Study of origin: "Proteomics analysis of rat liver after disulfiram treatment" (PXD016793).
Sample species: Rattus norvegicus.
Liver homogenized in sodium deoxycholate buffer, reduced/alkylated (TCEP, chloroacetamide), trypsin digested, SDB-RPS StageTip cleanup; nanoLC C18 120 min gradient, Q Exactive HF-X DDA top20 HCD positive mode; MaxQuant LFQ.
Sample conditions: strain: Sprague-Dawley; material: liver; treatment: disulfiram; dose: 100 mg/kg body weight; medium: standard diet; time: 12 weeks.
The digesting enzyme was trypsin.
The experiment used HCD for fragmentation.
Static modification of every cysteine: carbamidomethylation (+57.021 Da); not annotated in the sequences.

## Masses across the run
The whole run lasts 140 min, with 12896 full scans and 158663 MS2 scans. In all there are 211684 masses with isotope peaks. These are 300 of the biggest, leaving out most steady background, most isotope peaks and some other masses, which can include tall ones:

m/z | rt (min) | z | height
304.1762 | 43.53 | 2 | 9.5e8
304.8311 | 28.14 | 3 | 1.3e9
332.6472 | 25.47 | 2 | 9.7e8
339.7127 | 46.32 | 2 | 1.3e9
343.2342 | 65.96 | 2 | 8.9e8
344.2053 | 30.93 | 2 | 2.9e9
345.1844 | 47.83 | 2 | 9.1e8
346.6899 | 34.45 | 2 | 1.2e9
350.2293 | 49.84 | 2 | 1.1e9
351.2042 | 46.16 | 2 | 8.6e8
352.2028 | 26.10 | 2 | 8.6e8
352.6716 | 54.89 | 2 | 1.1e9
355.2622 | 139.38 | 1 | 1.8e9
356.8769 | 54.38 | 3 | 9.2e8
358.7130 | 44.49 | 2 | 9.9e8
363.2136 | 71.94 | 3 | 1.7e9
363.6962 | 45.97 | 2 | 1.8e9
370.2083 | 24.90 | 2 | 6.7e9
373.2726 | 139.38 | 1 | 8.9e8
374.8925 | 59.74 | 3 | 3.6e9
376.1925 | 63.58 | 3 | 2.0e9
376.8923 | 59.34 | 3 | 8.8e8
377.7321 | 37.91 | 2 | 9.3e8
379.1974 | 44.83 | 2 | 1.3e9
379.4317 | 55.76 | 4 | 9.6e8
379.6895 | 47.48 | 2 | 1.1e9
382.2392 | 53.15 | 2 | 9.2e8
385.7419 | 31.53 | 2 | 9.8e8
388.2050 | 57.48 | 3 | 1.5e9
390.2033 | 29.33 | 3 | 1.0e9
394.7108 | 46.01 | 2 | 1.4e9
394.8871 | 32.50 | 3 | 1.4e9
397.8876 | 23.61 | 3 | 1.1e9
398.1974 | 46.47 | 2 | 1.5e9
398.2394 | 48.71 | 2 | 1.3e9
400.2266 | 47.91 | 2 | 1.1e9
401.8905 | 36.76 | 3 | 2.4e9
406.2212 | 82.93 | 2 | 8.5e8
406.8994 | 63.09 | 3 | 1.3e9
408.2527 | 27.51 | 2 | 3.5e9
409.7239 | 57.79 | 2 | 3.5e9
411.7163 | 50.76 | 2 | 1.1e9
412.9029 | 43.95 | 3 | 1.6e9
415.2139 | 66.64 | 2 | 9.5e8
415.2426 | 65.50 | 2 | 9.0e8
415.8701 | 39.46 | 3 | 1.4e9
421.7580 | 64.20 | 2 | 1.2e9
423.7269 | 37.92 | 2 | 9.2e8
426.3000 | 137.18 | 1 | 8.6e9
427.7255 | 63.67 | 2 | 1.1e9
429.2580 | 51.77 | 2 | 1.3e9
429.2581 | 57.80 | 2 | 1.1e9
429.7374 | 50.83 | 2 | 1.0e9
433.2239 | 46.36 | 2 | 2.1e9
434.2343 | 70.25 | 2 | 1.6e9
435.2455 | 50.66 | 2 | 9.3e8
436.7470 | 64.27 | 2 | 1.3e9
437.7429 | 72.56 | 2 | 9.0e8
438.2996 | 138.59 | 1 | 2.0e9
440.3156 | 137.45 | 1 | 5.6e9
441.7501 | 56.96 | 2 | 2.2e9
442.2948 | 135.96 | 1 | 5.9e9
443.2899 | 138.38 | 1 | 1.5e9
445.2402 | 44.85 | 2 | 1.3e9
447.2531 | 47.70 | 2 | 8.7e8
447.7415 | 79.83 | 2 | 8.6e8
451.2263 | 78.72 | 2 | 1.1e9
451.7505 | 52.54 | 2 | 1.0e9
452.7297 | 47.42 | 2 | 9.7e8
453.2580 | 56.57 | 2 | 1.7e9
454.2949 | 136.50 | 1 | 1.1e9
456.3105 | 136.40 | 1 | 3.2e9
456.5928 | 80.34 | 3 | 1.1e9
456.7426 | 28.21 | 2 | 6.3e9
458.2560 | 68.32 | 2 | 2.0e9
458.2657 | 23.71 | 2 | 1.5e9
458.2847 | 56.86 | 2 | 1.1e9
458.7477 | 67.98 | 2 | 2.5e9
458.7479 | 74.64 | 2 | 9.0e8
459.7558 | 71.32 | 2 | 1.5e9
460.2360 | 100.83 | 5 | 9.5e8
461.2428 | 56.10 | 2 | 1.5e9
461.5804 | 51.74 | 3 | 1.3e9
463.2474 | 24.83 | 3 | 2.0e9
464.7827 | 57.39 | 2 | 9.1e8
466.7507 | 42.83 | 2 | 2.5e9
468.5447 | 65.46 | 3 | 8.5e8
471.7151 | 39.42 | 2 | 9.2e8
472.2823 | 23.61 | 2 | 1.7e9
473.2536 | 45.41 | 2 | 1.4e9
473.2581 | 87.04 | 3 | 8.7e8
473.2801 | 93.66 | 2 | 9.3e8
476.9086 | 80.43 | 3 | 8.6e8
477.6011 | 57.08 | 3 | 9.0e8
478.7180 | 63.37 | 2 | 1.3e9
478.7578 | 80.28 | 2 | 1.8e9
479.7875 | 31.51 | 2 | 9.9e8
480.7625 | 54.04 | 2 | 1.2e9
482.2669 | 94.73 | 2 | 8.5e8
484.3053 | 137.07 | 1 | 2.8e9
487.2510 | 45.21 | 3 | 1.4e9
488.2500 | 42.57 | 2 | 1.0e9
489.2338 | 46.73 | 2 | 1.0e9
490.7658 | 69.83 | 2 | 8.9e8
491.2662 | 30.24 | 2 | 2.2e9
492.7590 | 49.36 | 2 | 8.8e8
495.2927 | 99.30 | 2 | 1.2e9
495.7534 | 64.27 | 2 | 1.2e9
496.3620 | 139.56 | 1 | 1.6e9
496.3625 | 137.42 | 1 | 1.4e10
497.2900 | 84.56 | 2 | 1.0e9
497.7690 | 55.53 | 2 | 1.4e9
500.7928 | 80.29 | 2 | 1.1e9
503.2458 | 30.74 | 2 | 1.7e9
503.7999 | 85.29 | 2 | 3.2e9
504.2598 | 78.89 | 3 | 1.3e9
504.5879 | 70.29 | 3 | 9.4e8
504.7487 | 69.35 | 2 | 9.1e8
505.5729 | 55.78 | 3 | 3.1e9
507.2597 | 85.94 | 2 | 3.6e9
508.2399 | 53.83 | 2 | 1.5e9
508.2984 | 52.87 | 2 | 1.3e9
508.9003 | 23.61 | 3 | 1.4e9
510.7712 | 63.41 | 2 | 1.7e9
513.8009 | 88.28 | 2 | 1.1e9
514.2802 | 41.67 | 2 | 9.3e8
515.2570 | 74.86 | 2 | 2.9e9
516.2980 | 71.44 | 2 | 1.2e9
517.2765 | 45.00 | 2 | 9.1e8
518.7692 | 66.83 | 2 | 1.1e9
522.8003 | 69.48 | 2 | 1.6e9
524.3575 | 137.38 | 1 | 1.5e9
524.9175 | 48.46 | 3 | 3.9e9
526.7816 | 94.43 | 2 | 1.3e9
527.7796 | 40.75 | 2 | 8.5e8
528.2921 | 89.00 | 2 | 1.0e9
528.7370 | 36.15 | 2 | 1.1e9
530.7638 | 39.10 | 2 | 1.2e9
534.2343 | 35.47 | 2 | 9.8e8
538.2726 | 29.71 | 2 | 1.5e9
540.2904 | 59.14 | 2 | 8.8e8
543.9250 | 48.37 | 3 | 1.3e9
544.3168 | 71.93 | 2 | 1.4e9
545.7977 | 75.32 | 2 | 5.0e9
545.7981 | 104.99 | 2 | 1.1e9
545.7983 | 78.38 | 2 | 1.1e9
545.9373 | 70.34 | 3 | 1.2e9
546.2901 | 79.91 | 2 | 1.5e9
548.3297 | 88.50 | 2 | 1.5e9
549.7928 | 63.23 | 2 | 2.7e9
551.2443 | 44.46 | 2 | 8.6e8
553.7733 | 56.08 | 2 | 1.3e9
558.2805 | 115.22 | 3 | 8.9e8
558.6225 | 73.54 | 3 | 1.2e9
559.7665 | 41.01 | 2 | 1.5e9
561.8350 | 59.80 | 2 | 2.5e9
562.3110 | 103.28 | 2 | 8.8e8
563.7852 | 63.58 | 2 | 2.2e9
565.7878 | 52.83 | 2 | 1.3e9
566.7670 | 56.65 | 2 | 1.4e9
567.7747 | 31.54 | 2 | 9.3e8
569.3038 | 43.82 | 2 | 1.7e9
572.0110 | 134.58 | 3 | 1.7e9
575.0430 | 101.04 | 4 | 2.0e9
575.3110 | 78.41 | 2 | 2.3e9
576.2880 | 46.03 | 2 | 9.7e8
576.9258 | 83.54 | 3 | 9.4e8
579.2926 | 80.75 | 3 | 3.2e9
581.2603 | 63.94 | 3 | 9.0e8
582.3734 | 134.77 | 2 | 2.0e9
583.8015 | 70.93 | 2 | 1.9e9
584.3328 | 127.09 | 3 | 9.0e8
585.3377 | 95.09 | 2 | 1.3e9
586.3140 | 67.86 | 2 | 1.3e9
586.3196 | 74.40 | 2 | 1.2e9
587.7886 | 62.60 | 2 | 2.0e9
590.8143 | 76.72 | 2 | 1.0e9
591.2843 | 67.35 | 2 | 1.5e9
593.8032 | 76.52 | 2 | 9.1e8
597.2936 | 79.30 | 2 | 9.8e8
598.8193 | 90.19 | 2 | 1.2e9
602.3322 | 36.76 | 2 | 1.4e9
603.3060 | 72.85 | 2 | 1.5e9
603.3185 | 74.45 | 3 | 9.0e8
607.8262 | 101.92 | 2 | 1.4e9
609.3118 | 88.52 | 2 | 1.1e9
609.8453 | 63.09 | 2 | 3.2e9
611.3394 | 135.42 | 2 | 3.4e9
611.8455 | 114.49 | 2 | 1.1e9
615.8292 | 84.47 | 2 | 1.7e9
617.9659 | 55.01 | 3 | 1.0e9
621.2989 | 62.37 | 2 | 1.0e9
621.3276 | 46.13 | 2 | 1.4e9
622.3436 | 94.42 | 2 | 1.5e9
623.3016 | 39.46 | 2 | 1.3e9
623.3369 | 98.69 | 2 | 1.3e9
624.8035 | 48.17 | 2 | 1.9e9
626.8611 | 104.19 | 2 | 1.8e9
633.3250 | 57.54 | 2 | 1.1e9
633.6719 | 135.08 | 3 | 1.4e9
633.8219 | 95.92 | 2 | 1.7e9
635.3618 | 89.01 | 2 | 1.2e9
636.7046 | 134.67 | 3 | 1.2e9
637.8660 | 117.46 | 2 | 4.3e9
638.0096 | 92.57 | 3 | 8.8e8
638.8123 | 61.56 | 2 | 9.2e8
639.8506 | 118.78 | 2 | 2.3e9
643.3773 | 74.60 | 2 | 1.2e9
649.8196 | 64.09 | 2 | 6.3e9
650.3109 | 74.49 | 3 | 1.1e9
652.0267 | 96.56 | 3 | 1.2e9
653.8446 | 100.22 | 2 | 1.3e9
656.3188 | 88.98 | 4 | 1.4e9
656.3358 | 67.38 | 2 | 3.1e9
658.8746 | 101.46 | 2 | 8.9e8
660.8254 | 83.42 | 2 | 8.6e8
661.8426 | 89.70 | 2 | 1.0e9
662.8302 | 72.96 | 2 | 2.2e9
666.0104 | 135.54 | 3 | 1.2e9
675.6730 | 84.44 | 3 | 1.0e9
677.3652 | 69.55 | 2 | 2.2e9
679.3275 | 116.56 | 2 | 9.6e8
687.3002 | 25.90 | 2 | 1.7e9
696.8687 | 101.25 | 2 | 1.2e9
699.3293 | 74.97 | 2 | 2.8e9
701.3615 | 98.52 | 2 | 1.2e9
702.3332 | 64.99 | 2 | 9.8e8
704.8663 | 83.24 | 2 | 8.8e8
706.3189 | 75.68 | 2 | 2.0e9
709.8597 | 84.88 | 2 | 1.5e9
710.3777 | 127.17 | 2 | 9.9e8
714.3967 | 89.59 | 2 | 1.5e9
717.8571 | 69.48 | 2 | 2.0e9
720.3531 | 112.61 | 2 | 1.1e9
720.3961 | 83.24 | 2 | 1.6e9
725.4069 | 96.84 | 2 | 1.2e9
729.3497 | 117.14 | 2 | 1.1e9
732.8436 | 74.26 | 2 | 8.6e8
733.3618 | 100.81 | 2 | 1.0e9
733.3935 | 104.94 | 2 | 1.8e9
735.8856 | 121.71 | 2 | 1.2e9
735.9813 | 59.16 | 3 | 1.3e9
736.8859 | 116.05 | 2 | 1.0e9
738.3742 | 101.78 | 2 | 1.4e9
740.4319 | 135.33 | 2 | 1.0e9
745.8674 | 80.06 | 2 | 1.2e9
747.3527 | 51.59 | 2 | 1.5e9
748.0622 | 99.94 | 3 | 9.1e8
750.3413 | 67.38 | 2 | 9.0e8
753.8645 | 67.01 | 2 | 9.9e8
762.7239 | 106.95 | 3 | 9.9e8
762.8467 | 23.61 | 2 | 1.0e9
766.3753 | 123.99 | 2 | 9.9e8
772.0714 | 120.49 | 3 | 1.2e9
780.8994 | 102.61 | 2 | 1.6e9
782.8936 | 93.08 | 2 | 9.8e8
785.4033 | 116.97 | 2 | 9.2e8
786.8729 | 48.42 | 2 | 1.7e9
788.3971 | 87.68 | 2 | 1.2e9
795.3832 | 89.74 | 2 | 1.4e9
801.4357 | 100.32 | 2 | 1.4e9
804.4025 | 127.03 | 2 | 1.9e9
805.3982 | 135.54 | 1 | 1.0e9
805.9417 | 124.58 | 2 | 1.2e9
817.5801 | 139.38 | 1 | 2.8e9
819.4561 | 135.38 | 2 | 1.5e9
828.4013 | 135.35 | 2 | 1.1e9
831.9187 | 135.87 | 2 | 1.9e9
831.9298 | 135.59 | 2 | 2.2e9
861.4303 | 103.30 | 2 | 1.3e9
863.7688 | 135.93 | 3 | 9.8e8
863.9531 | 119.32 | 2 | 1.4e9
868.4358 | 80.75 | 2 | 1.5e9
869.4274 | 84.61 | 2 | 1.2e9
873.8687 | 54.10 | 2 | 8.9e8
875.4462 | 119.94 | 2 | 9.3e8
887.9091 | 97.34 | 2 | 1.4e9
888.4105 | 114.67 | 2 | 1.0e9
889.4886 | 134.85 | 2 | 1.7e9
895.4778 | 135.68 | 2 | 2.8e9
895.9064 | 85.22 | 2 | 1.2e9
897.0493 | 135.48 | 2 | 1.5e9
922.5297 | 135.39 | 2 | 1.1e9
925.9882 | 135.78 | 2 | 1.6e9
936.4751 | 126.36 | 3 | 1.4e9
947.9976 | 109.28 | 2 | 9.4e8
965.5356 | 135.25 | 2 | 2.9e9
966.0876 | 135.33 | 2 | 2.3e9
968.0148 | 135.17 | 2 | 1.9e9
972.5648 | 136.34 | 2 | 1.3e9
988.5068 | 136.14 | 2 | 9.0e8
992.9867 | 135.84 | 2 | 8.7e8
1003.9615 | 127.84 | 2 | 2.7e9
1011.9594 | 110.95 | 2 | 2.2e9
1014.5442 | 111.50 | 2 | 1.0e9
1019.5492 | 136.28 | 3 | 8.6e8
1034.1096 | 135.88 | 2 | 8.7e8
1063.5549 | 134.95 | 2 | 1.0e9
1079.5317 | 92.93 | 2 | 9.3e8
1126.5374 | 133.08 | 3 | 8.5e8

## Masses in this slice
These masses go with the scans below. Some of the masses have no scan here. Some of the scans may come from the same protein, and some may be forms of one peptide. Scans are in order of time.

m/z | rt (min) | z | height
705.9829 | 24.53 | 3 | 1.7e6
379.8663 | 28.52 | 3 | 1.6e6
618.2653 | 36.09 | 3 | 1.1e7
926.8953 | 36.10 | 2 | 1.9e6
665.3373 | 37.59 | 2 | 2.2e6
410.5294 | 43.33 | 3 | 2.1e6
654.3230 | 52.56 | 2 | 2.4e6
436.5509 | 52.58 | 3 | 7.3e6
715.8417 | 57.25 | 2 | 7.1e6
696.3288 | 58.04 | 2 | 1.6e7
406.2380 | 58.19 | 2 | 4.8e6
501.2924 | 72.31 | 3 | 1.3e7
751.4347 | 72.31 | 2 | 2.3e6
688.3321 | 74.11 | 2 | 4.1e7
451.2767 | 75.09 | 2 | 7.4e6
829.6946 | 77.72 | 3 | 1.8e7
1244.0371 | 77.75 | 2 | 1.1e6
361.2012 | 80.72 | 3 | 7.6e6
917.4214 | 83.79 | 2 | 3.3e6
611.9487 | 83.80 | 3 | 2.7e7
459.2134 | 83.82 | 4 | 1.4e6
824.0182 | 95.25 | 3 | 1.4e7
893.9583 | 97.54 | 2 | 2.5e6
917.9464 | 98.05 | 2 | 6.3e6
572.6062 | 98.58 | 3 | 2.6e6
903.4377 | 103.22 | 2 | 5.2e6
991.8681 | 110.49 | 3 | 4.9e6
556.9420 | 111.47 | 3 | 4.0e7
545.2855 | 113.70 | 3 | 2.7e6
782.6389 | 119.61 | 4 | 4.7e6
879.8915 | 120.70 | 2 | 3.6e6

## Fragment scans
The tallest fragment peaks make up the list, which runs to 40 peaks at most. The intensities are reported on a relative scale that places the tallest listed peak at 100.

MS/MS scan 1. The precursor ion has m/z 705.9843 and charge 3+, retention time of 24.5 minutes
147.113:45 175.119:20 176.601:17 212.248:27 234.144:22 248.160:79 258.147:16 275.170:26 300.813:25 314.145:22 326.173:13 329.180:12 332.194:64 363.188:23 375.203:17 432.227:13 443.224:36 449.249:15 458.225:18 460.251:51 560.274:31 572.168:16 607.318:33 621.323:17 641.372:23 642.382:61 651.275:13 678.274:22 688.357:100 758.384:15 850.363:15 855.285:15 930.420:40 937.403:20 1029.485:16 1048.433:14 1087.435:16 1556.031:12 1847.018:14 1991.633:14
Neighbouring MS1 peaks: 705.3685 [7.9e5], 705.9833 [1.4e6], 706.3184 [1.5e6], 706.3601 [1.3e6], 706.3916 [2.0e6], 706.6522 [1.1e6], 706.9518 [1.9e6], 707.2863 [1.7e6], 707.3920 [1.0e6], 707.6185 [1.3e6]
Fragment matches: 147.113 = y_1+ +K | 234.144 = y_2+ +S | 621.323 = y_6+ | 758.384 = y_7+ +H | 930.420 = y_9+ +GD | 1029.485 = y_10+ +V | 329.180 = b_3+ +KAE | 458.225 = b_4+ +E | 1087.435 = b_10+
Peptide candidates:
1. KAEEPCNSGNVGDHAQSTSK | strong, 90%
Protein: E3 ubiquitin/ISG15 ligase TRIM25 (Trim25, Q6P7B3)

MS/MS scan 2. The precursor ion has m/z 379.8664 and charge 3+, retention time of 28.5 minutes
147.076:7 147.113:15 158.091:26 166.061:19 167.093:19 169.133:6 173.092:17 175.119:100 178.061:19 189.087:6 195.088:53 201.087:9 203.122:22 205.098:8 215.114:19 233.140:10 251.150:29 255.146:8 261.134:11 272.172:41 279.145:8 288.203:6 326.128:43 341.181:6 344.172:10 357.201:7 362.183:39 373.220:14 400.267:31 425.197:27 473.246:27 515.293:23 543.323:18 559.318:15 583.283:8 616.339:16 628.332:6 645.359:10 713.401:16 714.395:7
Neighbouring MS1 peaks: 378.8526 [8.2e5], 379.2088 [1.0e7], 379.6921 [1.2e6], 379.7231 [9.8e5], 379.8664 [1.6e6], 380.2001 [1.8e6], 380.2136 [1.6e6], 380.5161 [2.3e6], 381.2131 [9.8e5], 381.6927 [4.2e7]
Fragment matches: 175.119 = y_1+ +R | 272.172 = y_2+ +P | 400.267 = y_3+ +K | 515.293 = y_4+ +D | 616.339 = y_5+ +T | 713.401 = y_6+ +P | 357.201 = y_6++ | 195.088 = b_2+ +GH | 326.128 = b_3+ +M | 425.197 = b_4+ +V | 158.091 = y_1-NH3+ | 255.146 = y_2-NH3+ | 167.093 = a_2+ | 341.181 = int. DKP
Peptide candidates:
1. GHMVPTDKPR | very strong, 99%
Protein: Carboxypeptidase (Ctsa, A6JXC2)

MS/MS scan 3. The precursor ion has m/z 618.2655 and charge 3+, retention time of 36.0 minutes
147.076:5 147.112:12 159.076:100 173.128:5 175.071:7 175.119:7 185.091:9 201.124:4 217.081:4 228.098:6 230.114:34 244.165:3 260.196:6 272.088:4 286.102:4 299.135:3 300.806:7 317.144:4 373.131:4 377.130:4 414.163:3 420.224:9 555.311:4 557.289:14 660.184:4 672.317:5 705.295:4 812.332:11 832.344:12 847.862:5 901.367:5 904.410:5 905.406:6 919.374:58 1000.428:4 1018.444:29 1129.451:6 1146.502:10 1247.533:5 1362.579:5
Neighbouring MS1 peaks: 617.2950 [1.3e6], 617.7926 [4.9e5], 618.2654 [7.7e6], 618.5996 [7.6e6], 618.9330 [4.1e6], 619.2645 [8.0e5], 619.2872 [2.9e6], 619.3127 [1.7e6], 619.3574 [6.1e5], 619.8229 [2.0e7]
Fragment matches: 147.112 = y_1+ +K | 260.196 = y_2+ +L | 420.224 = y_3+ +C | 557.289 = y_4+ +H | 672.317 = y_5+ +D | 832.344 = y_6+ +C | 919.374 = y_7+ +S | 1018.444 = y_8+ +V | 1146.502 = y_9+ +Q | 1247.533 = y_10+ +T | 1362.579 = y_11+ +D | 812.332 = y_14++ +SSS | 847.862 = y_15++ +A | 159.076 = b_2+ +SA | 230.114 = b_3+ +A | 317.144 = b_4+ +S | 901.367 = y_7-H2O+ | 1000.428 = y_8-H2O+ | 299.135 = b_4-H2O+ | 147.076 = int. SS-CO | 175.071 = int. SS | 217.081 = int. DT | 377.130 = int. SSSD
Peptide candidates:
1. SAASSSDTQVSCDHCLK | very strong, 99%
Protein: E3 ubiquitin/ISG15 ligase TRIM25 (Trim25, Q6P7B3)

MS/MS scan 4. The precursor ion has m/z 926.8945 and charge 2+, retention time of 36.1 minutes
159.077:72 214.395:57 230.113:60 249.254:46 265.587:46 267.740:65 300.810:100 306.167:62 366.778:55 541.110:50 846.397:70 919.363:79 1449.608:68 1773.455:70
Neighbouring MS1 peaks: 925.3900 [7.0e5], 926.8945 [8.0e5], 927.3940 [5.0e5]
Same neutral mass as scan 3, in a different charge state and at about the same time. Shared peaks include that scan's b_2+, b_3+ and y_7+.
Fragment matches: 919.363 = y_7+ | 1449.608 = y_12+ | 159.077 = b_2+ +SA | 230.113 = b_3+ +A
Peptide candidates:
1. SAASSSDTQVSCDHCLK | strong, 90%
Protein: E3 ubiquitin/ISG15 ligase TRIM25 (Trim25, Q6P7B3)

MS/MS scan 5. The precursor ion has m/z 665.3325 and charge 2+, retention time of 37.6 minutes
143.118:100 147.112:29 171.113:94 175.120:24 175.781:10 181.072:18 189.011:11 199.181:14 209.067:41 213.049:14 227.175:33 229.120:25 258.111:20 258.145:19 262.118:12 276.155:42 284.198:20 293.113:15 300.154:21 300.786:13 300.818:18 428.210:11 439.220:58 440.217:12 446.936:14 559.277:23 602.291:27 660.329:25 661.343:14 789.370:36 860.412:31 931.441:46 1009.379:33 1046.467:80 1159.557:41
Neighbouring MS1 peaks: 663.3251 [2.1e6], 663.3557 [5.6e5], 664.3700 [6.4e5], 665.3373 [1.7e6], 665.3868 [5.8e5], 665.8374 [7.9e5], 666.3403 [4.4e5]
Fragment matches: 147.112 = y_1+ +K | 559.277 = y_5+ | 660.329 = y_6+ +T | 789.370 = y_7+ +E | 860.412 = y_8+ +A | 931.441 = y_9+ +A | 1046.467 = y_10+ +D | 1159.557 = y_11+ +I | 171.113 = b_2+ +AV | 284.198 = b_3+ +I | 143.118 = a_2+ | 300.154 = int. IDA
Peptide candidates:
1. AVIDAAETSSTHK | strong, 90%
Protein: E3 ubiquitin/ISG15 ligase TRIM25 (Trim25, Q6P7B3)

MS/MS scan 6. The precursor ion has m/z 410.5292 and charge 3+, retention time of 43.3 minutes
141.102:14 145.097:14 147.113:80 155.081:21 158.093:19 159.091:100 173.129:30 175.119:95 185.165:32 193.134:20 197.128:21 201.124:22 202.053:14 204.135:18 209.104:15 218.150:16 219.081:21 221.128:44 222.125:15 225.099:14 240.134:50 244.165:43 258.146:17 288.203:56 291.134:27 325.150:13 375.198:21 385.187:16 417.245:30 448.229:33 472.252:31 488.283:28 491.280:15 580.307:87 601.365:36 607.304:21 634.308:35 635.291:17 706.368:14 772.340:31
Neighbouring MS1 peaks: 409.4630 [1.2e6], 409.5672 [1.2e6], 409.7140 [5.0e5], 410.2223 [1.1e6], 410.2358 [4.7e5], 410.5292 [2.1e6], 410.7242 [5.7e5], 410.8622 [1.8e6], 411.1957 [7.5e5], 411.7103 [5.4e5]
Fragment matches: 147.113 = y_1+ +K | 635.291 = y_5+ | 772.340 = y_6+ +H | 201.124 = b_2+ +IS | 258.146 = y_2-H2O+ | 173.129 = a_2+ | 244.165 = a_3+ | 159.091 = W immonium
Peptide candidates:
1. ISAWHNNMEK | moderate, 70%
Protein: E3 ubiquitin/ISG15 ligase TRIM25 (Trim25, Q6P7B3), if the peptide is right

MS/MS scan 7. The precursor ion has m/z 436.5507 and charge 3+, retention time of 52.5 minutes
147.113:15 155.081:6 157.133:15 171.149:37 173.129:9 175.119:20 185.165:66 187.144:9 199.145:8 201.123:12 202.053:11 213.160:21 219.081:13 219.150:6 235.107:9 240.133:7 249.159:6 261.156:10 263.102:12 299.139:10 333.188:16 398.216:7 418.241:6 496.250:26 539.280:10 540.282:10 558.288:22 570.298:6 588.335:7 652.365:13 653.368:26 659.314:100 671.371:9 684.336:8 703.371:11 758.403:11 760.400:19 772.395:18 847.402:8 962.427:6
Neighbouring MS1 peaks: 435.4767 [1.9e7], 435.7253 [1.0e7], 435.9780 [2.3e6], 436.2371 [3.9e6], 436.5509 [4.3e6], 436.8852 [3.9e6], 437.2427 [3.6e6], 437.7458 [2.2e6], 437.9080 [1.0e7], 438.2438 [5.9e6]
Fragment matches: 147.113 = y_1+ +K | 261.156 = y_2+ +N | 398.216 = y_3+ +H | 570.298 = y_5+ +TA | 684.336 = y_6+ +N | 847.402 = y_7+ +Y | 962.427 = y_8+ +D | 199.145 = b_2+ +VV | 171.149 = a_2+
Peptide candidates:
1. VVFDYNTAHNK | very strong, 99%
Protein: E3 ubiquitin/ISG15 ligase TRIM25 (Trim25, Q6P7B3)

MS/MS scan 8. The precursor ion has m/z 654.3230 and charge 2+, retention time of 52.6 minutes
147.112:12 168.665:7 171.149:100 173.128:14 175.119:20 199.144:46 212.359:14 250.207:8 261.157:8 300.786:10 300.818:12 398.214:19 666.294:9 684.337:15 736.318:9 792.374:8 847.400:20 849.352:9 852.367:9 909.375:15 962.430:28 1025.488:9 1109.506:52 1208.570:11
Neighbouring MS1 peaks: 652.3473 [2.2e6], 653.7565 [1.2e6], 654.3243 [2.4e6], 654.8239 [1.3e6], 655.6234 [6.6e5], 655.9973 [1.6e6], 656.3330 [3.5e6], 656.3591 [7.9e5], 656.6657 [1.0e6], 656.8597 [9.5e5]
The same neutral mass as scan 7, at another charge and at about the same time. The peaks in common include scan 7's b_2+, y_1+, y_2+, y_3+, y_6+, y_7+ and y_8+.
Fragment matches: 147.112 = y_1+ +K | 261.157 = y_2+ +N | 398.214 = y_3+ +H | 684.337 = y_6+ +NTA | 847.400 = y_7+ +Y | 962.430 = y_8+ +D | 1109.506 = y_9+ +F | 1208.570 = y_10+ +V | 199.144 = b_2+ +VV | 171.149 = a_2+
Peptide candidates:
1. VVFDYNTAHNK | very strong, 99%
Protein: E3 ubiquitin/ISG15 ligase TRIM25 (Trim25, Q6P7B3)

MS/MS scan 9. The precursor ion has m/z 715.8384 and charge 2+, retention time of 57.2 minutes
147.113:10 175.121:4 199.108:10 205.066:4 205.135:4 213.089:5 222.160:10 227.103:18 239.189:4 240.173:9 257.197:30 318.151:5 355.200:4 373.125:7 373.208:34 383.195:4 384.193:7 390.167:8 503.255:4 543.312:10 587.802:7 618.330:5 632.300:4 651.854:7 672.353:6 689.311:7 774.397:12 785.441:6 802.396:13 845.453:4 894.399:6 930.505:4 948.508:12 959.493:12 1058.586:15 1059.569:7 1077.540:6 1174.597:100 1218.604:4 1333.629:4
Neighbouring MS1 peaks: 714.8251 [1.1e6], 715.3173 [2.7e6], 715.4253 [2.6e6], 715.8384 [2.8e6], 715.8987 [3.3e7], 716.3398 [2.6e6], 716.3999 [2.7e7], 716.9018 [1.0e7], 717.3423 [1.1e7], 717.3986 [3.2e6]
Fragment matches: 175.121 = y_1+ +R | 618.330 = y_5+ | 845.453 = y_7+ +NL | 959.493 = y_8+ +N | 1058.586 = y_9+ +V | 1218.604 = y_10+ +C | 1333.629 = y_11+ +D | 213.089 = b_2+ +PD | 373.125 = b_3+ +C
Peptide candidates:
1. PDCVNNLQEVSR | strong, 90%
Protein: Carboxypeptidase (Ctsa, A6JXC2)

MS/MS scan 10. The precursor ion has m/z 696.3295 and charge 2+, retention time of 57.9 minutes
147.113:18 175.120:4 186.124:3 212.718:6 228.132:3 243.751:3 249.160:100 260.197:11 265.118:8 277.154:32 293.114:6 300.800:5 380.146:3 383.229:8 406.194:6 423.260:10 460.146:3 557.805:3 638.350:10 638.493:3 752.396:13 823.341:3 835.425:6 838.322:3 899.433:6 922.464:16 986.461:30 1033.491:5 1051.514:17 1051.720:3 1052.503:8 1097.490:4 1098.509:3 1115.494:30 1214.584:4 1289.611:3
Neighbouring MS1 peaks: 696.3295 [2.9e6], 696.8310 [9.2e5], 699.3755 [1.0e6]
Fragment matches: 147.113 = y_1+ +K | 260.197 = y_2+ +L | 423.260 = y_3+ +Y | 638.350 = y_5+ +SQ | 752.396 = y_6+ +N | 899.433 = y_7+ +M[Oxidation] | 986.461 = y_8+ +S | 1115.494 = y_9+ +E | 277.154 = b_2+ +LY | 406.194 = b_3+ +E | 835.425 = y_7-CH4SO+ | 922.464 = y_8-CH4SO+ | 1097.490 = y_9-H2O+ | 249.160 = a_2+ | 265.118 = int. YE-CO | 293.114 = int. YE | 380.146 = int. YES
Peptide candidates:
1. LYESM[Oxidation]NSQYLK | very strong, 99%
Protein: Carboxypeptidase (Ctsa, A6JXC2)

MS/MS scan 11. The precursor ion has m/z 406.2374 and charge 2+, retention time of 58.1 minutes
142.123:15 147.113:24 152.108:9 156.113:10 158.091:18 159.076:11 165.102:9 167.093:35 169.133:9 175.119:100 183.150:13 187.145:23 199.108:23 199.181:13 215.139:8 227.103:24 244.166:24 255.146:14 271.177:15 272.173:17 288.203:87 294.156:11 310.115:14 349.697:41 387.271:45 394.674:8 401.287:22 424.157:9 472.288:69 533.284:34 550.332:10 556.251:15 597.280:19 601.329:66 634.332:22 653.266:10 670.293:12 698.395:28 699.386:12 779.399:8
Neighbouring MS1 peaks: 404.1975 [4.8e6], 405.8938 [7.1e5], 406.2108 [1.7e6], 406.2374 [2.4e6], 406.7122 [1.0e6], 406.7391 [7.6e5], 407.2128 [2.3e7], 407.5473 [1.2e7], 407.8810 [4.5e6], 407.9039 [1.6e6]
Fragment matches: 175.119 = y_1+ +R | 272.173 = y_2+ +P | 472.288 = y_4+ +SL | 601.329 = y_5+ +E | 698.395 = y_6+ +P | 349.697 = y_6++ | 158.091 = y_1-NH3+ | 255.146 = y_2-NH3+ | 183.150 = a_2+
Peptide candidates:
1. IPESLPR | moderate, 70%
2. LPESIPR | very weak, 25%
These differ only by I and L, which have the same mass.
Protein: Carboxypeptidase (Ctsa, A6JXC2)

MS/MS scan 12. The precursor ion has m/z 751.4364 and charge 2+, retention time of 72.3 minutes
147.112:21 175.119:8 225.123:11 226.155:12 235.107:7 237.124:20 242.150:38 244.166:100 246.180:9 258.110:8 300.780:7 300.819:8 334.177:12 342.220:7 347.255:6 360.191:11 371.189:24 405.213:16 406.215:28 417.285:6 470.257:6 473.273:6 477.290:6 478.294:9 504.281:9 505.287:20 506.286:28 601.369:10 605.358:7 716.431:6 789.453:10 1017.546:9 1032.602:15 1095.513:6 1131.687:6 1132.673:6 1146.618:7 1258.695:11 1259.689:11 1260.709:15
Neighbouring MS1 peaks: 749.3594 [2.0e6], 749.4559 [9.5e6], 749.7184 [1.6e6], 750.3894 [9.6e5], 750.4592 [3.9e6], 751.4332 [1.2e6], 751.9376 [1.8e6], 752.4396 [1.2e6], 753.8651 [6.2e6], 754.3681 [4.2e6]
Fragment matches: 147.112 = y_1+ +K | 244.166 = y_2+ +P | 716.431 = y_6+ | 1032.602 = y_9+ +STK | 1131.687 = y_10+ +V | 1260.709 = y_11+ +E | 242.150 = b_2+ +LQ | 371.189 = b_3+ +E | 470.257 = b_4+ +V | 1258.695 = b_11+ | 226.155 = y_2-H2O+ | 225.123 = b_2-NH3+ | 258.110 = int. QE | 360.191 = int. PVY | 473.273 = int. PVYI | 1259.689 = b_11+ isotope
Peptide candidates:
1. LQEVSTKPVYIPK | very strong, 99%
Protein: E3 ubiquitin/ISG15 ligase TRIM25 (Trim25, Q6P7B3)

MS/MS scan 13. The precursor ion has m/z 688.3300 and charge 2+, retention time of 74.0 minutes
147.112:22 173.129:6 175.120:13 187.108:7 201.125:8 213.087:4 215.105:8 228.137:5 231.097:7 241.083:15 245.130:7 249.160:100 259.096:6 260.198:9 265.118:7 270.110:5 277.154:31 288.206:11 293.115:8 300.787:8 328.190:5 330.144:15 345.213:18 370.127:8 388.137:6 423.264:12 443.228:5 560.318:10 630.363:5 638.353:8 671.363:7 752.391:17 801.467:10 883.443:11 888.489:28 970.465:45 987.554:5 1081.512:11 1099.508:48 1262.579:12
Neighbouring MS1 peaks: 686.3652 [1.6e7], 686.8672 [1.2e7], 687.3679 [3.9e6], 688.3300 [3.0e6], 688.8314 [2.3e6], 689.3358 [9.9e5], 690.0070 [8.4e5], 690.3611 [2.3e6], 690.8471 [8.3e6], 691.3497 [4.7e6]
Relative to scan 10, the neutral mass is about 16.00 Da lighter. Shared peaks include that scan's b_2+, y_1+, y_2+, y_3+, y_5+ and y_6+. Shifted by that mass: scan 10's y_7+ to 883.443, y_8+ to 970.465, y_9+ to 1099.508.
Fragment matches: 147.112 = y_1+ +K | 260.198 = y_2+ +L | 423.264 = y_3+ +Y | 638.353 = y_5+ +SQ | 752.391 = y_6+ +N | 883.443 = y_7+ +M | 970.465 = y_8+ +S | 1099.508 = y_9+ +E | 1262.579 = y_10+ +Y | 277.154 = b_2+ +LY | 1081.512 = y_9-H2O+ | 249.160 = a_2+ | 265.118 = int. YE-CO | 293.115 = int. YE | 330.144 = int. NSQ
Peptide candidates:
1. LYESMNSQYLK | very strong, 99%
Protein: Carboxypeptidase (Ctsa, A6JXC2)

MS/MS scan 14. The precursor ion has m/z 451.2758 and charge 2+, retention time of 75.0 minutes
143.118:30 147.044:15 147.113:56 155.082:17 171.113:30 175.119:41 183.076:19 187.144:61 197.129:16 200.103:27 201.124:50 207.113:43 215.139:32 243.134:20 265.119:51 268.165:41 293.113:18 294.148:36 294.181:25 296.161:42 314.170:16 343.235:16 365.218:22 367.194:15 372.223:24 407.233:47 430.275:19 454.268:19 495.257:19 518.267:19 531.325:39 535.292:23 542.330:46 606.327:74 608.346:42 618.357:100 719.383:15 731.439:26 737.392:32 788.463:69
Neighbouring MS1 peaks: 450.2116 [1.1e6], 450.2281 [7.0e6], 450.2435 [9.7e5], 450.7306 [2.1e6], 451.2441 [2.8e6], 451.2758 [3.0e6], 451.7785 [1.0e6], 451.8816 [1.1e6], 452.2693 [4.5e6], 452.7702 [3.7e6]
Fragment matches: 175.119 = y_1+ +R | 430.275 = y_4+ +AIA | 531.325 = y_5+ +T | 618.357 = y_6+ +S | 731.439 = y_7+ +L | 788.463 = y_8+ +G | 171.113 = b_2+ +LG | 454.268 = b_5-H2O+ | 143.118 = a_2+
Peptide candidates:
1. LGLSTAIAR | very strong, 99%
Protein: Solute carrier family 16, member 4 (Slc16a4, A0ABK0LFB5)

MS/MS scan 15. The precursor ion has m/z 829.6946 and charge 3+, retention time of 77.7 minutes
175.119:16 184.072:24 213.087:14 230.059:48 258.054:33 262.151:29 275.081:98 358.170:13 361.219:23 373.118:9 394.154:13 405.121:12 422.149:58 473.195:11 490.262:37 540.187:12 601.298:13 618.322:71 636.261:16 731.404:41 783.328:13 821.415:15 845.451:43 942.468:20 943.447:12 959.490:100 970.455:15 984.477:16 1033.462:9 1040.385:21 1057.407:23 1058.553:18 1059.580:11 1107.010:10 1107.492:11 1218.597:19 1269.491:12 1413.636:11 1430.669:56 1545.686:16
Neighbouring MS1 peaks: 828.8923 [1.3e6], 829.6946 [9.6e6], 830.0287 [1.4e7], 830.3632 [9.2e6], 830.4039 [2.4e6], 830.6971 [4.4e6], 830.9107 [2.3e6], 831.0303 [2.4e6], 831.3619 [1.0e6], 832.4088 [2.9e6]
Against scan 9, this peptide measures about 1056.40 Da heavier. Recurring here: scan 9's y_1+, y_5+, y_7+, y_8+ and y_10+. Moved by the same mass: scan 9's b_2+ to 1269.491 (b_10+ here).
Fragment matches: 175.119 = y_1+ +R | 262.151 = y_2+ +S | 361.219 = y_3+ +V | 490.262 = y_4+ +E | 618.322 = y_5+ +Q | 731.404 = y_6+ +L | 845.451 = y_7+ +N | 959.490 = y_8+ +N | 1058.553 = y_9+ +V | 1218.597 = y_10+ +C | 1430.669 = y_12+ +PD | 1545.686 = y_13+ +D | 1033.462 = y_17++ | 1107.010 = y_18++ +F | 275.081 = b_2+ +CN | 422.149 = b_3+ +F | 1057.407 = b_8+ | 1269.491 = b_10+ +PD | 601.298 = y_5-NH3+ | 942.468 = y_8-NH3+ | 1413.636 = y_12-NH3+ | 258.054 = b_2-NH3+ | 405.121 = b_3-NH3+ | 1040.385 = b_8-NH3+ | 394.154 = a_3+ | 213.087 = int. DP | 358.170 = int. DNK | 373.118 = int. PDC
Peptide candidates:
1. CNFYDNKDPDCVNNLQEVSR | very strong, 99%
Protein: Carboxypeptidase (Ctsa, A6JXC2)

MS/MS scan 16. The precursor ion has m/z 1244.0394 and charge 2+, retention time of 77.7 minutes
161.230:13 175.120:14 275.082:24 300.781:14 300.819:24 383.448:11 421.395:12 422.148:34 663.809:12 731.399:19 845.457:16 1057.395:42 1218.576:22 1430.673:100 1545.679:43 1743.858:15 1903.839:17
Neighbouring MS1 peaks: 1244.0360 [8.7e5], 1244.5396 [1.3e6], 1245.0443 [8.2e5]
Same neutral mass as scan 15, at another charge and at about the same time. Recurring here: that scan's b_3+, b_8+, y_1+, y_6+, y_7+, y_10+, y_12+ and y_13+.
Fragment matches: 175.120 = y_1+ +R | 731.399 = y_6+ | 845.457 = y_7+ +N | 1218.576 = y_10+ +CVN | 1430.673 = y_12+ +PD | 1545.679 = y_13+ +D | 275.082 = b_2+ +CN | 422.148 = b_3+ +F | 1057.395 = b_8+
Peptide candidates:
1. CNFYDNKDPDCVNNLQEVSR | strong, 90%
Protein: Carboxypeptidase (Ctsa, A6JXC2)

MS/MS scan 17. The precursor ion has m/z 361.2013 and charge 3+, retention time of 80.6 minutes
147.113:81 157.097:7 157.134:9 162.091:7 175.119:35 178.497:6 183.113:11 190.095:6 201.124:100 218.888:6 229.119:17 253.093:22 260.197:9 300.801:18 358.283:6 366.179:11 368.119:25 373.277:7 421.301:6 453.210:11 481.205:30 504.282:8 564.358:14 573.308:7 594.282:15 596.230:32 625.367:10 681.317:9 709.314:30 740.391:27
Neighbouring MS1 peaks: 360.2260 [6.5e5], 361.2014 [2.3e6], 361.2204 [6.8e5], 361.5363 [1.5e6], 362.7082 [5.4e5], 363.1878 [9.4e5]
Fragment matches: 147.113 = y_1+ +K | 260.197 = y_2+ +I | 373.277 = y_3+ +L | 625.367 = y_5+ +HD | 740.391 = y_6+ +D | 229.119 = b_2+ +ID | 594.282 = b_5+ +LDH | 709.314 = b_6+ +D | 201.124 = a_2+ | 681.317 = a_6+ | 253.093 = int. DH | 366.179 = int. LDH | 368.119 = int. DHD | 481.205 = int. DLDH
Peptide candidates:
1. IDLDHDLIK | very strong, 99%
Protein: E3 ubiquitin/ISG15 ligase TRIM25 (Trim25, Q6P7B3)

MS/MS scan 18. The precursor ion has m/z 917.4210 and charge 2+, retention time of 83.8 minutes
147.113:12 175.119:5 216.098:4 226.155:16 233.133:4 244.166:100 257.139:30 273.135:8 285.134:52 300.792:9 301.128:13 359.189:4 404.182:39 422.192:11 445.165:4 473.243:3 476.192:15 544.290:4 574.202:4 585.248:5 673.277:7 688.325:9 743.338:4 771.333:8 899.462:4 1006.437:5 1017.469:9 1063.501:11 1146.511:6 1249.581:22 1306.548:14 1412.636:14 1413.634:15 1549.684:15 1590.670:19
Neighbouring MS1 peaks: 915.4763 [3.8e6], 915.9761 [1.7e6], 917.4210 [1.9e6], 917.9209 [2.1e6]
Fragment matches: 147.113 = y_1+ +K | 244.166 = y_2+ +P | 359.189 = y_3+ +D | 688.325 = y_6+ +SQN | 1063.501 = y_9+ +FVE | 1249.581 = y_10+ +W | 1412.636 = y_11+ +Y | 1549.684 = y_12+ +H | 285.134 = b_2+ +HF | 422.192 = b_3+ +H | 585.248 = b_4+ +Y | 771.333 = b_5+ +W | 1017.469 = b_7+ +FV | 1146.511 = b_8+ +E | 1590.670 = b_12+ | 226.155 = y_2-H2O+ | 404.182 = b_3-H2O+ | 257.139 = a_2+ | 743.338 = a_5+ | 216.098 = int. SQ | 273.135 = int. HY-CO | 301.128 = int. HY | 445.165 = int. SQND | 1413.634 = y_11+ isotope
Peptide candidates:
1. HFHYWFVESQNDPK | very strong, 99%
Protein: Carboxypeptidase (Ctsa, A6JXC2)

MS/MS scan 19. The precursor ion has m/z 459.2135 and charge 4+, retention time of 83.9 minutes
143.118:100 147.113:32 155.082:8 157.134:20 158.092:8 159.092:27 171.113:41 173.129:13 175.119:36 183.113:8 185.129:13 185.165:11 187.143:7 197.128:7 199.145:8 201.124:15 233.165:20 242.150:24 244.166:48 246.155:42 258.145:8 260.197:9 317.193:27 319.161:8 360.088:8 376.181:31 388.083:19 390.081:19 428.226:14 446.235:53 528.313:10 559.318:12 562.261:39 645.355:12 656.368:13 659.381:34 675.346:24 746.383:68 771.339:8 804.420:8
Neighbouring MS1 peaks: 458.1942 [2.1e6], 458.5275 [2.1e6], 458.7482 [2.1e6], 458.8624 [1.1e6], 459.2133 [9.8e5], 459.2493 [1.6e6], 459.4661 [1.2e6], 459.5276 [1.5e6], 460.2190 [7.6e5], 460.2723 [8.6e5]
The same neutral mass as scan 18, at another charge and at about the same time. The peaks in common include scan 18's b_5+, y_1+ and y_2+.
Fragment matches: 147.113 = y_1+ +K | 244.166 = y_2+ +P | 771.339 = b_5+ | 159.092 = W immonium
Peptide candidates:
1. HFHYWFVESQNDPK | weak, 60%
Protein: Carboxypeptidase (Ctsa, A6JXC2), if the peptide is right

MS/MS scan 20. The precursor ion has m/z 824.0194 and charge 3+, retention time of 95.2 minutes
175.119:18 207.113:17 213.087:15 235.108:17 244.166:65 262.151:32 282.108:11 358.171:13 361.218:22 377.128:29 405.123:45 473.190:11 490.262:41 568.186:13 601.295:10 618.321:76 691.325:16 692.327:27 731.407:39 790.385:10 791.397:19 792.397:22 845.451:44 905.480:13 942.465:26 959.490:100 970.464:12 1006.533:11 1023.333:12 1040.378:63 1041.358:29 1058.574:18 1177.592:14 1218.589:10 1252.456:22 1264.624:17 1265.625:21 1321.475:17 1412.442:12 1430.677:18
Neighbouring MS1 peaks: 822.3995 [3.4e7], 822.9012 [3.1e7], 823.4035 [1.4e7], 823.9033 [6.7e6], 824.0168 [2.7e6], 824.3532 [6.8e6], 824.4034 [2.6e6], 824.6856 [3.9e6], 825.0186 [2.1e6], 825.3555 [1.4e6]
Against scan 15, the neutral mass is about 17.03 Da lighter. The peaks in common include scan 15's y_3+, y_4+, y_5+, y_6+, y_7+, y_8+, y_10+ and y_12+. Shifted by that mass: that scan's b_3+ to 405.123, b_8+ to 1040.378, b_10+ to 1252.456.
Fragment matches: 175.119 = y_1+ +R | 262.151 = y_2+ +S | 361.218 = y_3+ +V | 490.262 = y_4+ +E | 618.321 = y_5+ +Q | 731.407 = y_6+ +L | 845.451 = y_7+ +N | 959.490 = y_8+ +N | 1218.589 = y_10+ +CV | 1430.677 = y_12+ +PD | 405.123 = b_3+ +CN[Ammonia-loss]F | 568.186 = b_4+ +Y | 1040.378 = b_8+ | 1252.456 = b_10+ +PD | 601.295 = y_5-NH3+ | 942.465 = y_8-NH3+ | 377.128 = a_3+ | 213.087 = int. DP | 358.171 = int. DNK
Peptide candidates:
1. CN[Ammonia-loss]FYDNKDPDCVNNLQEVSR | moderate, 70%
Protein: Carboxypeptidase (Ctsa, A6JXC2), if the peptide is right

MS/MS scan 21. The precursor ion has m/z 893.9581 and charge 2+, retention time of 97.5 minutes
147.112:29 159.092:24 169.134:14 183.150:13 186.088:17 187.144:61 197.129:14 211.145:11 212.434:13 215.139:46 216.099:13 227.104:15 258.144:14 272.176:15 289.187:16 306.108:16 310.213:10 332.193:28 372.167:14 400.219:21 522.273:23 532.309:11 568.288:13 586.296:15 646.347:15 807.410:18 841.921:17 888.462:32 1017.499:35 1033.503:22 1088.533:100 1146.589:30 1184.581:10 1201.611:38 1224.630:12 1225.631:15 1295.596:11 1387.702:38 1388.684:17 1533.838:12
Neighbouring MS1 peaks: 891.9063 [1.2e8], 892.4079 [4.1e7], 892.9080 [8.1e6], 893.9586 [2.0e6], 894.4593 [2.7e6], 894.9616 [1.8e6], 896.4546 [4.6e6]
Fragment matches: 147.112 = y_1+ +K | 332.193 = y_3+ +GQ | 532.309 = y_5+ +SL | 646.347 = y_6+ +N | 888.462 = y_8+ +NQ | 1017.499 = y_9+ +E | 1088.533 = y_10+ +A | 1201.611 = y_11+ +I | 1387.702 = y_12+ +W | 215.139 = b_2+ +TL | 400.219 = b_4+ +GQ | 586.296 = b_5+ +W | 258.144 = y_2-NH3+ | 1184.581 = y_11-NH3+ | 197.129 = b_2-H2O+ | 568.288 = b_5-H2O+ | 187.144 = a_2+ | 186.088 = int. GQ | 372.167 = int. GQW | 159.092 = W immonium
Peptide candidates:
1. TLGQWIAENQNSLGQK | very strong, 99%
Protein: Mannose-6-phosphate isomerase (Mpi, Q68FX1)

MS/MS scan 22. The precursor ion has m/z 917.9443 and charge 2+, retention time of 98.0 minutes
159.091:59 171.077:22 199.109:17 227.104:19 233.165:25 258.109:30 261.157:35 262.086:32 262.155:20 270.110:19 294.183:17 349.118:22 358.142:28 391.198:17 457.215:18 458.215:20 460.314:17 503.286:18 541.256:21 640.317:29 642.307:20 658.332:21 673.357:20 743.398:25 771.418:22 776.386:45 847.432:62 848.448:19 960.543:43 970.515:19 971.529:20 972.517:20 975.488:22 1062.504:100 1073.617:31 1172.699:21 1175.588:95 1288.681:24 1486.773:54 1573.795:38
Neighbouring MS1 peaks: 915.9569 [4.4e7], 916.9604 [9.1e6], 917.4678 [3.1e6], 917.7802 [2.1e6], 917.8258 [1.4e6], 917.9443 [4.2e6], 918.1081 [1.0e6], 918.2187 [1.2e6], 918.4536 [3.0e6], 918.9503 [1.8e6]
Fragment matches: 261.157 = y_2+ +NK | 503.286 = y_4+ +LE | 776.386 = y_7+ +SAD | 847.432 = y_8+ +A | 975.488 = y_9+ +Q | 1062.504 = y_10+ +S | 1175.588 = y_11+ +L | 1288.681 = y_12+ +I | 1486.773 = y_14+ +PT | 1573.795 = y_15+ +S | 262.086 = b_2+ +TC | 349.118 = b_3+ +S | 199.109 = int. PT
Peptide candidates:
1. TCSPTILSQASADLENK | very strong, 99%
Protein: E3 ubiquitin/ISG15 ligase TRIM25 (Trim25, Q6P7B3)

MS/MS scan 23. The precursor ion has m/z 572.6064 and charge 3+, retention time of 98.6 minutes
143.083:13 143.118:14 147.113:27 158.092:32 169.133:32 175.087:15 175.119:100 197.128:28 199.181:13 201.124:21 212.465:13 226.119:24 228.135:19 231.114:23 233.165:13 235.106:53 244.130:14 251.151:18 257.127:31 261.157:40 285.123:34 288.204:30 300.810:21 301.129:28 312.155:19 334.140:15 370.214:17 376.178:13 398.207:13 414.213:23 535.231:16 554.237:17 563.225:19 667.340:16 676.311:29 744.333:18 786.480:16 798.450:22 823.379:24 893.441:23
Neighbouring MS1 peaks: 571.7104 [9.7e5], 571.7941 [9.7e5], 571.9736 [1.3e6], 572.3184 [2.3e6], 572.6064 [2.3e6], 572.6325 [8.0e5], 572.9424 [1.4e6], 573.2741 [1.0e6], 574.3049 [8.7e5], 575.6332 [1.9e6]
Fragment matches: 147.113 = y_1+ +K | 261.157 = y_2+ +N | 376.178 = y_3+ +D | 667.340 = y_5+ +YK | 893.441 = y_7+ +PE | 563.225 = b_4+ | 676.311 = b_5+ +L | 823.379 = b_6+ +F | 244.130 = y_2-NH3+ | 235.106 = a_2+ | 535.231 = a_4+ | 414.213 = int. YHL
Peptide candidates:
1. DFYHLFPEYKDNK | very strong, 99%
Protein: Carboxypeptidase (Ctsa, A6JXC2)

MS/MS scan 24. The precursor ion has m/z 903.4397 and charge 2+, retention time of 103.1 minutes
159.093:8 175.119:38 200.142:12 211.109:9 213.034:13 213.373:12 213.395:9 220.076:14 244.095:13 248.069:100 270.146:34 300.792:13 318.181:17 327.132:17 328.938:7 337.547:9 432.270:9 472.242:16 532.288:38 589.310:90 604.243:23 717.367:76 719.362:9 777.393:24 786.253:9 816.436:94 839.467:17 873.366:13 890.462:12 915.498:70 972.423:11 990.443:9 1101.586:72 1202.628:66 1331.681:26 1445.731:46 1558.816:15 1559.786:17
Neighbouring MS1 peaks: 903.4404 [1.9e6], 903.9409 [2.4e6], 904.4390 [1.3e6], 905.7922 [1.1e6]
Fragment matches: 175.119 = y_1+ +R | 532.288 = y_4+ +PPY | 589.310 = y_5+ +G | 717.367 = y_6+ +Q | 816.436 = y_7+ +V | 915.498 = y_8+ +V | 1101.586 = y_9+ +W | 1202.628 = y_10+ +T | 1331.681 = y_11+ +E | 1445.731 = y_12+ +N | 1558.816 = y_13+ +L | 248.069 = b_2+ +SC | 604.243 = b_5+ +LNE | 990.443 = b_8+ +TWV | 873.366 = b_7-H2O+ | 972.423 = b_8-H2O+ | 220.076 = a_2+ | 244.095 = int. NE | 159.093 = W immonium
Peptide candidates:
1. SCLNETWVVQGPPYR | very strong, 99%
Protein: E3 ubiquitin/ISG15 ligase TRIM25 (Trim25, Q6P7B3)

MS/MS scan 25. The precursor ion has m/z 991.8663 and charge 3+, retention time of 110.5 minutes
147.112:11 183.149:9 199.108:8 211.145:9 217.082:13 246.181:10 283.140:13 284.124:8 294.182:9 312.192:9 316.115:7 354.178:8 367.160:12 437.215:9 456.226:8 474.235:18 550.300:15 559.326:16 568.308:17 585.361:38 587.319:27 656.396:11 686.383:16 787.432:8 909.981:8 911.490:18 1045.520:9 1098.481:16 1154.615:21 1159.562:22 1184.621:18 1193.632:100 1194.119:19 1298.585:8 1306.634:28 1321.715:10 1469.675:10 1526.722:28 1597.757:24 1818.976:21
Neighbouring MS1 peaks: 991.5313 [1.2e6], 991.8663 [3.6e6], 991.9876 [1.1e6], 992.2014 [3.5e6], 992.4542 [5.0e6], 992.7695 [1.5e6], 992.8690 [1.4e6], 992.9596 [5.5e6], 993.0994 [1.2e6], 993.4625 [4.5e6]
Fragment matches: 147.112 = y_1+ +K | 246.181 = y_2+ +V | 686.383 = y_7+ | 911.490 = y_9+ +PQ | 1193.632 = y_12+ +PNA | 1321.715 = y_13+ +K | 1818.976 = y_18+ | 909.981 = y_18++ | 211.145 = b_2+ +LP | 312.192 = b_3+ +T | 587.319 = b_6+ +FGA | 1154.615 = b_12+ | 1184.621 = y_24-H2O++ | 294.182 = b_3-H2O+ | 183.149 = a_2+ | 559.326 = a_6+ | 199.108 = int. PT | 283.140 = int. PGQ | 284.124 = int. PDA | 354.178 = int. APGQ | 437.215 = int. PQPN | 474.235 = int. PTFGA | 568.308 = int. PGQATI
Peptide candidates:
1. LPTFGAPGQATIPDATLKPNAPQPNSAAVK picked at isotope +1 | strong, 85%
Protein: E3 ubiquitin/ISG15 ligase TRIM25 (Trim25, Q6P7B3)

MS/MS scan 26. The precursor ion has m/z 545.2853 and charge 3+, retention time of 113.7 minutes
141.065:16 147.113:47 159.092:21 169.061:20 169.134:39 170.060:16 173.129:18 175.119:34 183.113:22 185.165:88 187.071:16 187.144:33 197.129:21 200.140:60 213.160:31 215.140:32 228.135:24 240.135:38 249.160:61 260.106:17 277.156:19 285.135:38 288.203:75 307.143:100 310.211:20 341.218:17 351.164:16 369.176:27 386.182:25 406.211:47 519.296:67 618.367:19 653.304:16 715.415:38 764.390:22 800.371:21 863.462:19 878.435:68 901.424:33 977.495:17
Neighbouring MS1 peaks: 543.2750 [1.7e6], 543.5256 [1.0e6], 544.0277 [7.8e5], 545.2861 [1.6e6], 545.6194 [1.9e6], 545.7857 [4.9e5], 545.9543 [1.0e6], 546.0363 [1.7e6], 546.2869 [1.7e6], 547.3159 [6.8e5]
Fragment matches: 147.113 = y_1+ +K | 307.143 = y_2+ +C | 406.211 = y_3+ +V | 519.296 = y_4+ +L | 618.367 = y_5+ +V | 715.415 = y_6+ +P | 187.071 = b_2+ +EG | 169.061 = b_2-H2O+ | 369.176 = b_4-H2O+ | 653.304 = b_6-H2O+ | 800.371 = b_7-H2O+ | 901.424 = b_8-H2O+ | 310.211 = int. PVL | 386.182 = int. TFH
Peptide candidates:
1. EGVTFHFTPVLVCK | very strong, 99%
Protein: ADP-dependent glucokinase (Adpgk, G3V784)

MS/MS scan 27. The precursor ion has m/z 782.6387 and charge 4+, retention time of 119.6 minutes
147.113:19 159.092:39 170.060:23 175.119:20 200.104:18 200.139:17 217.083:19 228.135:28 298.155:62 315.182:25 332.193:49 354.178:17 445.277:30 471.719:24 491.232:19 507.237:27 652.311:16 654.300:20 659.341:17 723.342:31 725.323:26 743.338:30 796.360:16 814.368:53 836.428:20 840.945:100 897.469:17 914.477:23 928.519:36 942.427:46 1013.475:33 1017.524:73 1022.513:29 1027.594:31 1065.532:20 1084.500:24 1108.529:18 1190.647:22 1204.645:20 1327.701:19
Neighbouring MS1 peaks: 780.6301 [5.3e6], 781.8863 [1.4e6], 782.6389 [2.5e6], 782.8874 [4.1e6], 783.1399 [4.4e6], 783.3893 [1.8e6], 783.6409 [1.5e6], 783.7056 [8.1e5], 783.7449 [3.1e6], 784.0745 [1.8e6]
Fragment matches: 147.113 = y_1+ +K | 332.193 = y_3+ +GQ | 445.277 = y_4+ +I | 928.519 = y_10+ | 1027.594 = y_11+ +V | 1190.647 = y_12+ +Y | 1327.701 = y_13+ +H | 840.945 = y_17++ | 914.477 = y_18++ +F | 1022.513 = y_20++ +SE | 743.338 = b_6+ | 814.368 = b_7+ +A | 942.427 = b_8+ +Q | 471.719 = b_8++ | 1013.475 = b_9+ +A | 507.237 = b_9++ | 1084.500 = b_10+ +A | 725.323 = b_6-H2O+ | 796.360 = b_7-H2O+ | 200.104 = int. AQ | 217.083 = int. SE | 354.178 = int. PGAQ | 491.232 = int. PGAQH | 654.300 = int. PGAQHY
Peptide candidates:
1. ETFHDIAQAASEFPGAQHYVGGNAALIGQK | strong, 90%
Protein: ADP-dependent glucokinase (Adpgk, G3V784)
Probably mixed in: ASYGVEDPEYAVTQLAQTTM[Oxidation]R (3+, m/z 782.70): 175.119 = y_1+ | 652.311 = y_5+ | 723.342 = y_6+ | 836.428 = y_7+ | 1065.532 = y_9+

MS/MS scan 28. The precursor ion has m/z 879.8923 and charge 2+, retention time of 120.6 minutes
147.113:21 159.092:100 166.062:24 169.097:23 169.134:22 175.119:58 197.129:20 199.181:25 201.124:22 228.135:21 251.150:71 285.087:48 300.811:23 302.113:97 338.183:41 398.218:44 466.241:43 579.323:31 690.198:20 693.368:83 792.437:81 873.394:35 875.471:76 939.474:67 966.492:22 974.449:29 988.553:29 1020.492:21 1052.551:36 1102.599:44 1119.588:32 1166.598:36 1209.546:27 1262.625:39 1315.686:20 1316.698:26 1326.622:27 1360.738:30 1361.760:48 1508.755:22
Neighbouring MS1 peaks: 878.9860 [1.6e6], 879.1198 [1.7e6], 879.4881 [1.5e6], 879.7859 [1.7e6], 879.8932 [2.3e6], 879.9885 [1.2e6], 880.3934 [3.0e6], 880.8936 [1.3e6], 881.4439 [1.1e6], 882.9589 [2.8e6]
Fragment matches: 175.119 = y_1+ +R | 338.183 = y_2+ +Y | 466.241 = y_3+ +Q | 579.323 = y_4+ +L | 693.368 = y_5+ +N | 792.437 = y_6+ +V | 939.474 = y_7+ +M[Oxidation] | 1052.551 = y_8+ +L | 1166.598 = y_9+ +N | 1326.622 = y_10+ +C | 302.113 = b_2+ +WD | 875.471 = y_7-CH4SO+ | 988.553 = y_8-CH4SO+ | 1102.599 = y_9-CH4SO+ | 1262.625 = y_10-CH4SO+ | 690.198 = b_5-NH3+ | 228.135 = int. NL | 159.092 = W immonium
Peptide candidates:
1. WDMCNLM[Oxidation]VNLQYR | very strong, 99%
Protein: Carboxypeptidase (Ctsa, A6JXC2)

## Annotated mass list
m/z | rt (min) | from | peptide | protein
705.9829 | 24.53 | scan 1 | KAEEPCNSGNVGDHAQSTSK | Trim25
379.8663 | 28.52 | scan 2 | GHMVPTDKPR | Ctsa
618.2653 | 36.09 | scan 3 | SAASSSDTQVSCDHCLK | Trim25
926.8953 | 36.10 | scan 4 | SAASSSDTQVSCDHCLK | Trim25
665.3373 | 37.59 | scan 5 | AVIDAAETSSTHK | Trim25
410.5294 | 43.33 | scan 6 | ISAWHNNMEK (uncertain) | Trim25, if the peptide is right
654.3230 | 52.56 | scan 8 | VVFDYNTAHNK | Trim25
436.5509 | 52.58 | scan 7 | VVFDYNTAHNK | Trim25
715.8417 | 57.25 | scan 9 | PDCVNNLQEVSR | Ctsa
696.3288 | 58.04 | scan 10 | LYESM[Oxidation]NSQYLK | Ctsa
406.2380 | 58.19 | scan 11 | IPESLPR (I or L uncertain) | Ctsa
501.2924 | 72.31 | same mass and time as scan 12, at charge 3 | LQEVSTKPVYIPK | Trim25
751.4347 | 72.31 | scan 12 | LQEVSTKPVYIPK | Trim25
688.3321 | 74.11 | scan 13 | LYESMNSQYLK | Ctsa
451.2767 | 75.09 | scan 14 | LGLSTAIAR | Slc16a4
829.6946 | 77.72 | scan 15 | CNFYDNKDPDCVNNLQEVSR | Ctsa
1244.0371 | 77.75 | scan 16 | CNFYDNKDPDCVNNLQEVSR | Ctsa
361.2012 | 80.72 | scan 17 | IDLDHDLIK | Trim25
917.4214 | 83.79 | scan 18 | HFHYWFVESQNDPK | Ctsa
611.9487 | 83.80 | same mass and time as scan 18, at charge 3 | HFHYWFVESQNDPK | Ctsa
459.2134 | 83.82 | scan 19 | HFHYWFVESQNDPK (uncertain) | Ctsa, if the peptide is right
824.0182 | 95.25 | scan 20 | CN[Ammonia-loss]FYDNKDPDCVNNLQEVSR (uncertain) | Ctsa, if the peptide is right
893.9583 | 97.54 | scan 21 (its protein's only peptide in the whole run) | TLGQWIAENQNSLGQK | Mpi (rests on one peptide)
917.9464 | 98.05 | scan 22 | TCSPTILSQASADLENK | Trim25
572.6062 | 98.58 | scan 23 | DFYHLFPEYKDNK | Ctsa
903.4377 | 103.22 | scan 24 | SCLNETWVVQGPPYR | Trim25
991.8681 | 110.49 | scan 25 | LPTFGAPGQATIPDATLKPNAPQPNSAAVK picked at isotope +1 | Trim25
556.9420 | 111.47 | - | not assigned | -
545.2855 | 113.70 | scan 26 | EGVTFHFTPVLVCK | Adpgk
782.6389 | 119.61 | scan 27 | ETFHDIAQAASEFPGAQHYVGGNAALIGQK | Adpgk
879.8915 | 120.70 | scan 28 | WDMCNLM[Oxidation]VNLQYR | Ctsa

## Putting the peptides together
- Scans 1, 3, 4, 5, 7, 8, 12, 17, 22, 24 and 25: 9 peptides of E3 ubiquitin/ISG15 ligase TRIM25 (Trim25, Q6P7B3). These scans cover residues 35-49, 95-111, 184-200, 249-261, 313-334, 358-377, 422-451 and 473-483 of its 643 residues. Scan 6 may belong here too.
- Scans 2, 9, 10, 11, 13, 15, 16, 18, 23 and 28: 8 peptides of Carboxypeptidase (Ctsa, A6JXC2). These scans cover residues 74-87, 172-184, 259-278, 365-384, 386-396 and 469-478 of its 493 residues. Scans 19 and 20 may belong here too.
- Scans 26 and 27: 2 peptides of ADP-dependent glucokinase (Adpgk, G3V784). These scans cover residues 137-166 and 458-471 of its 496 residues.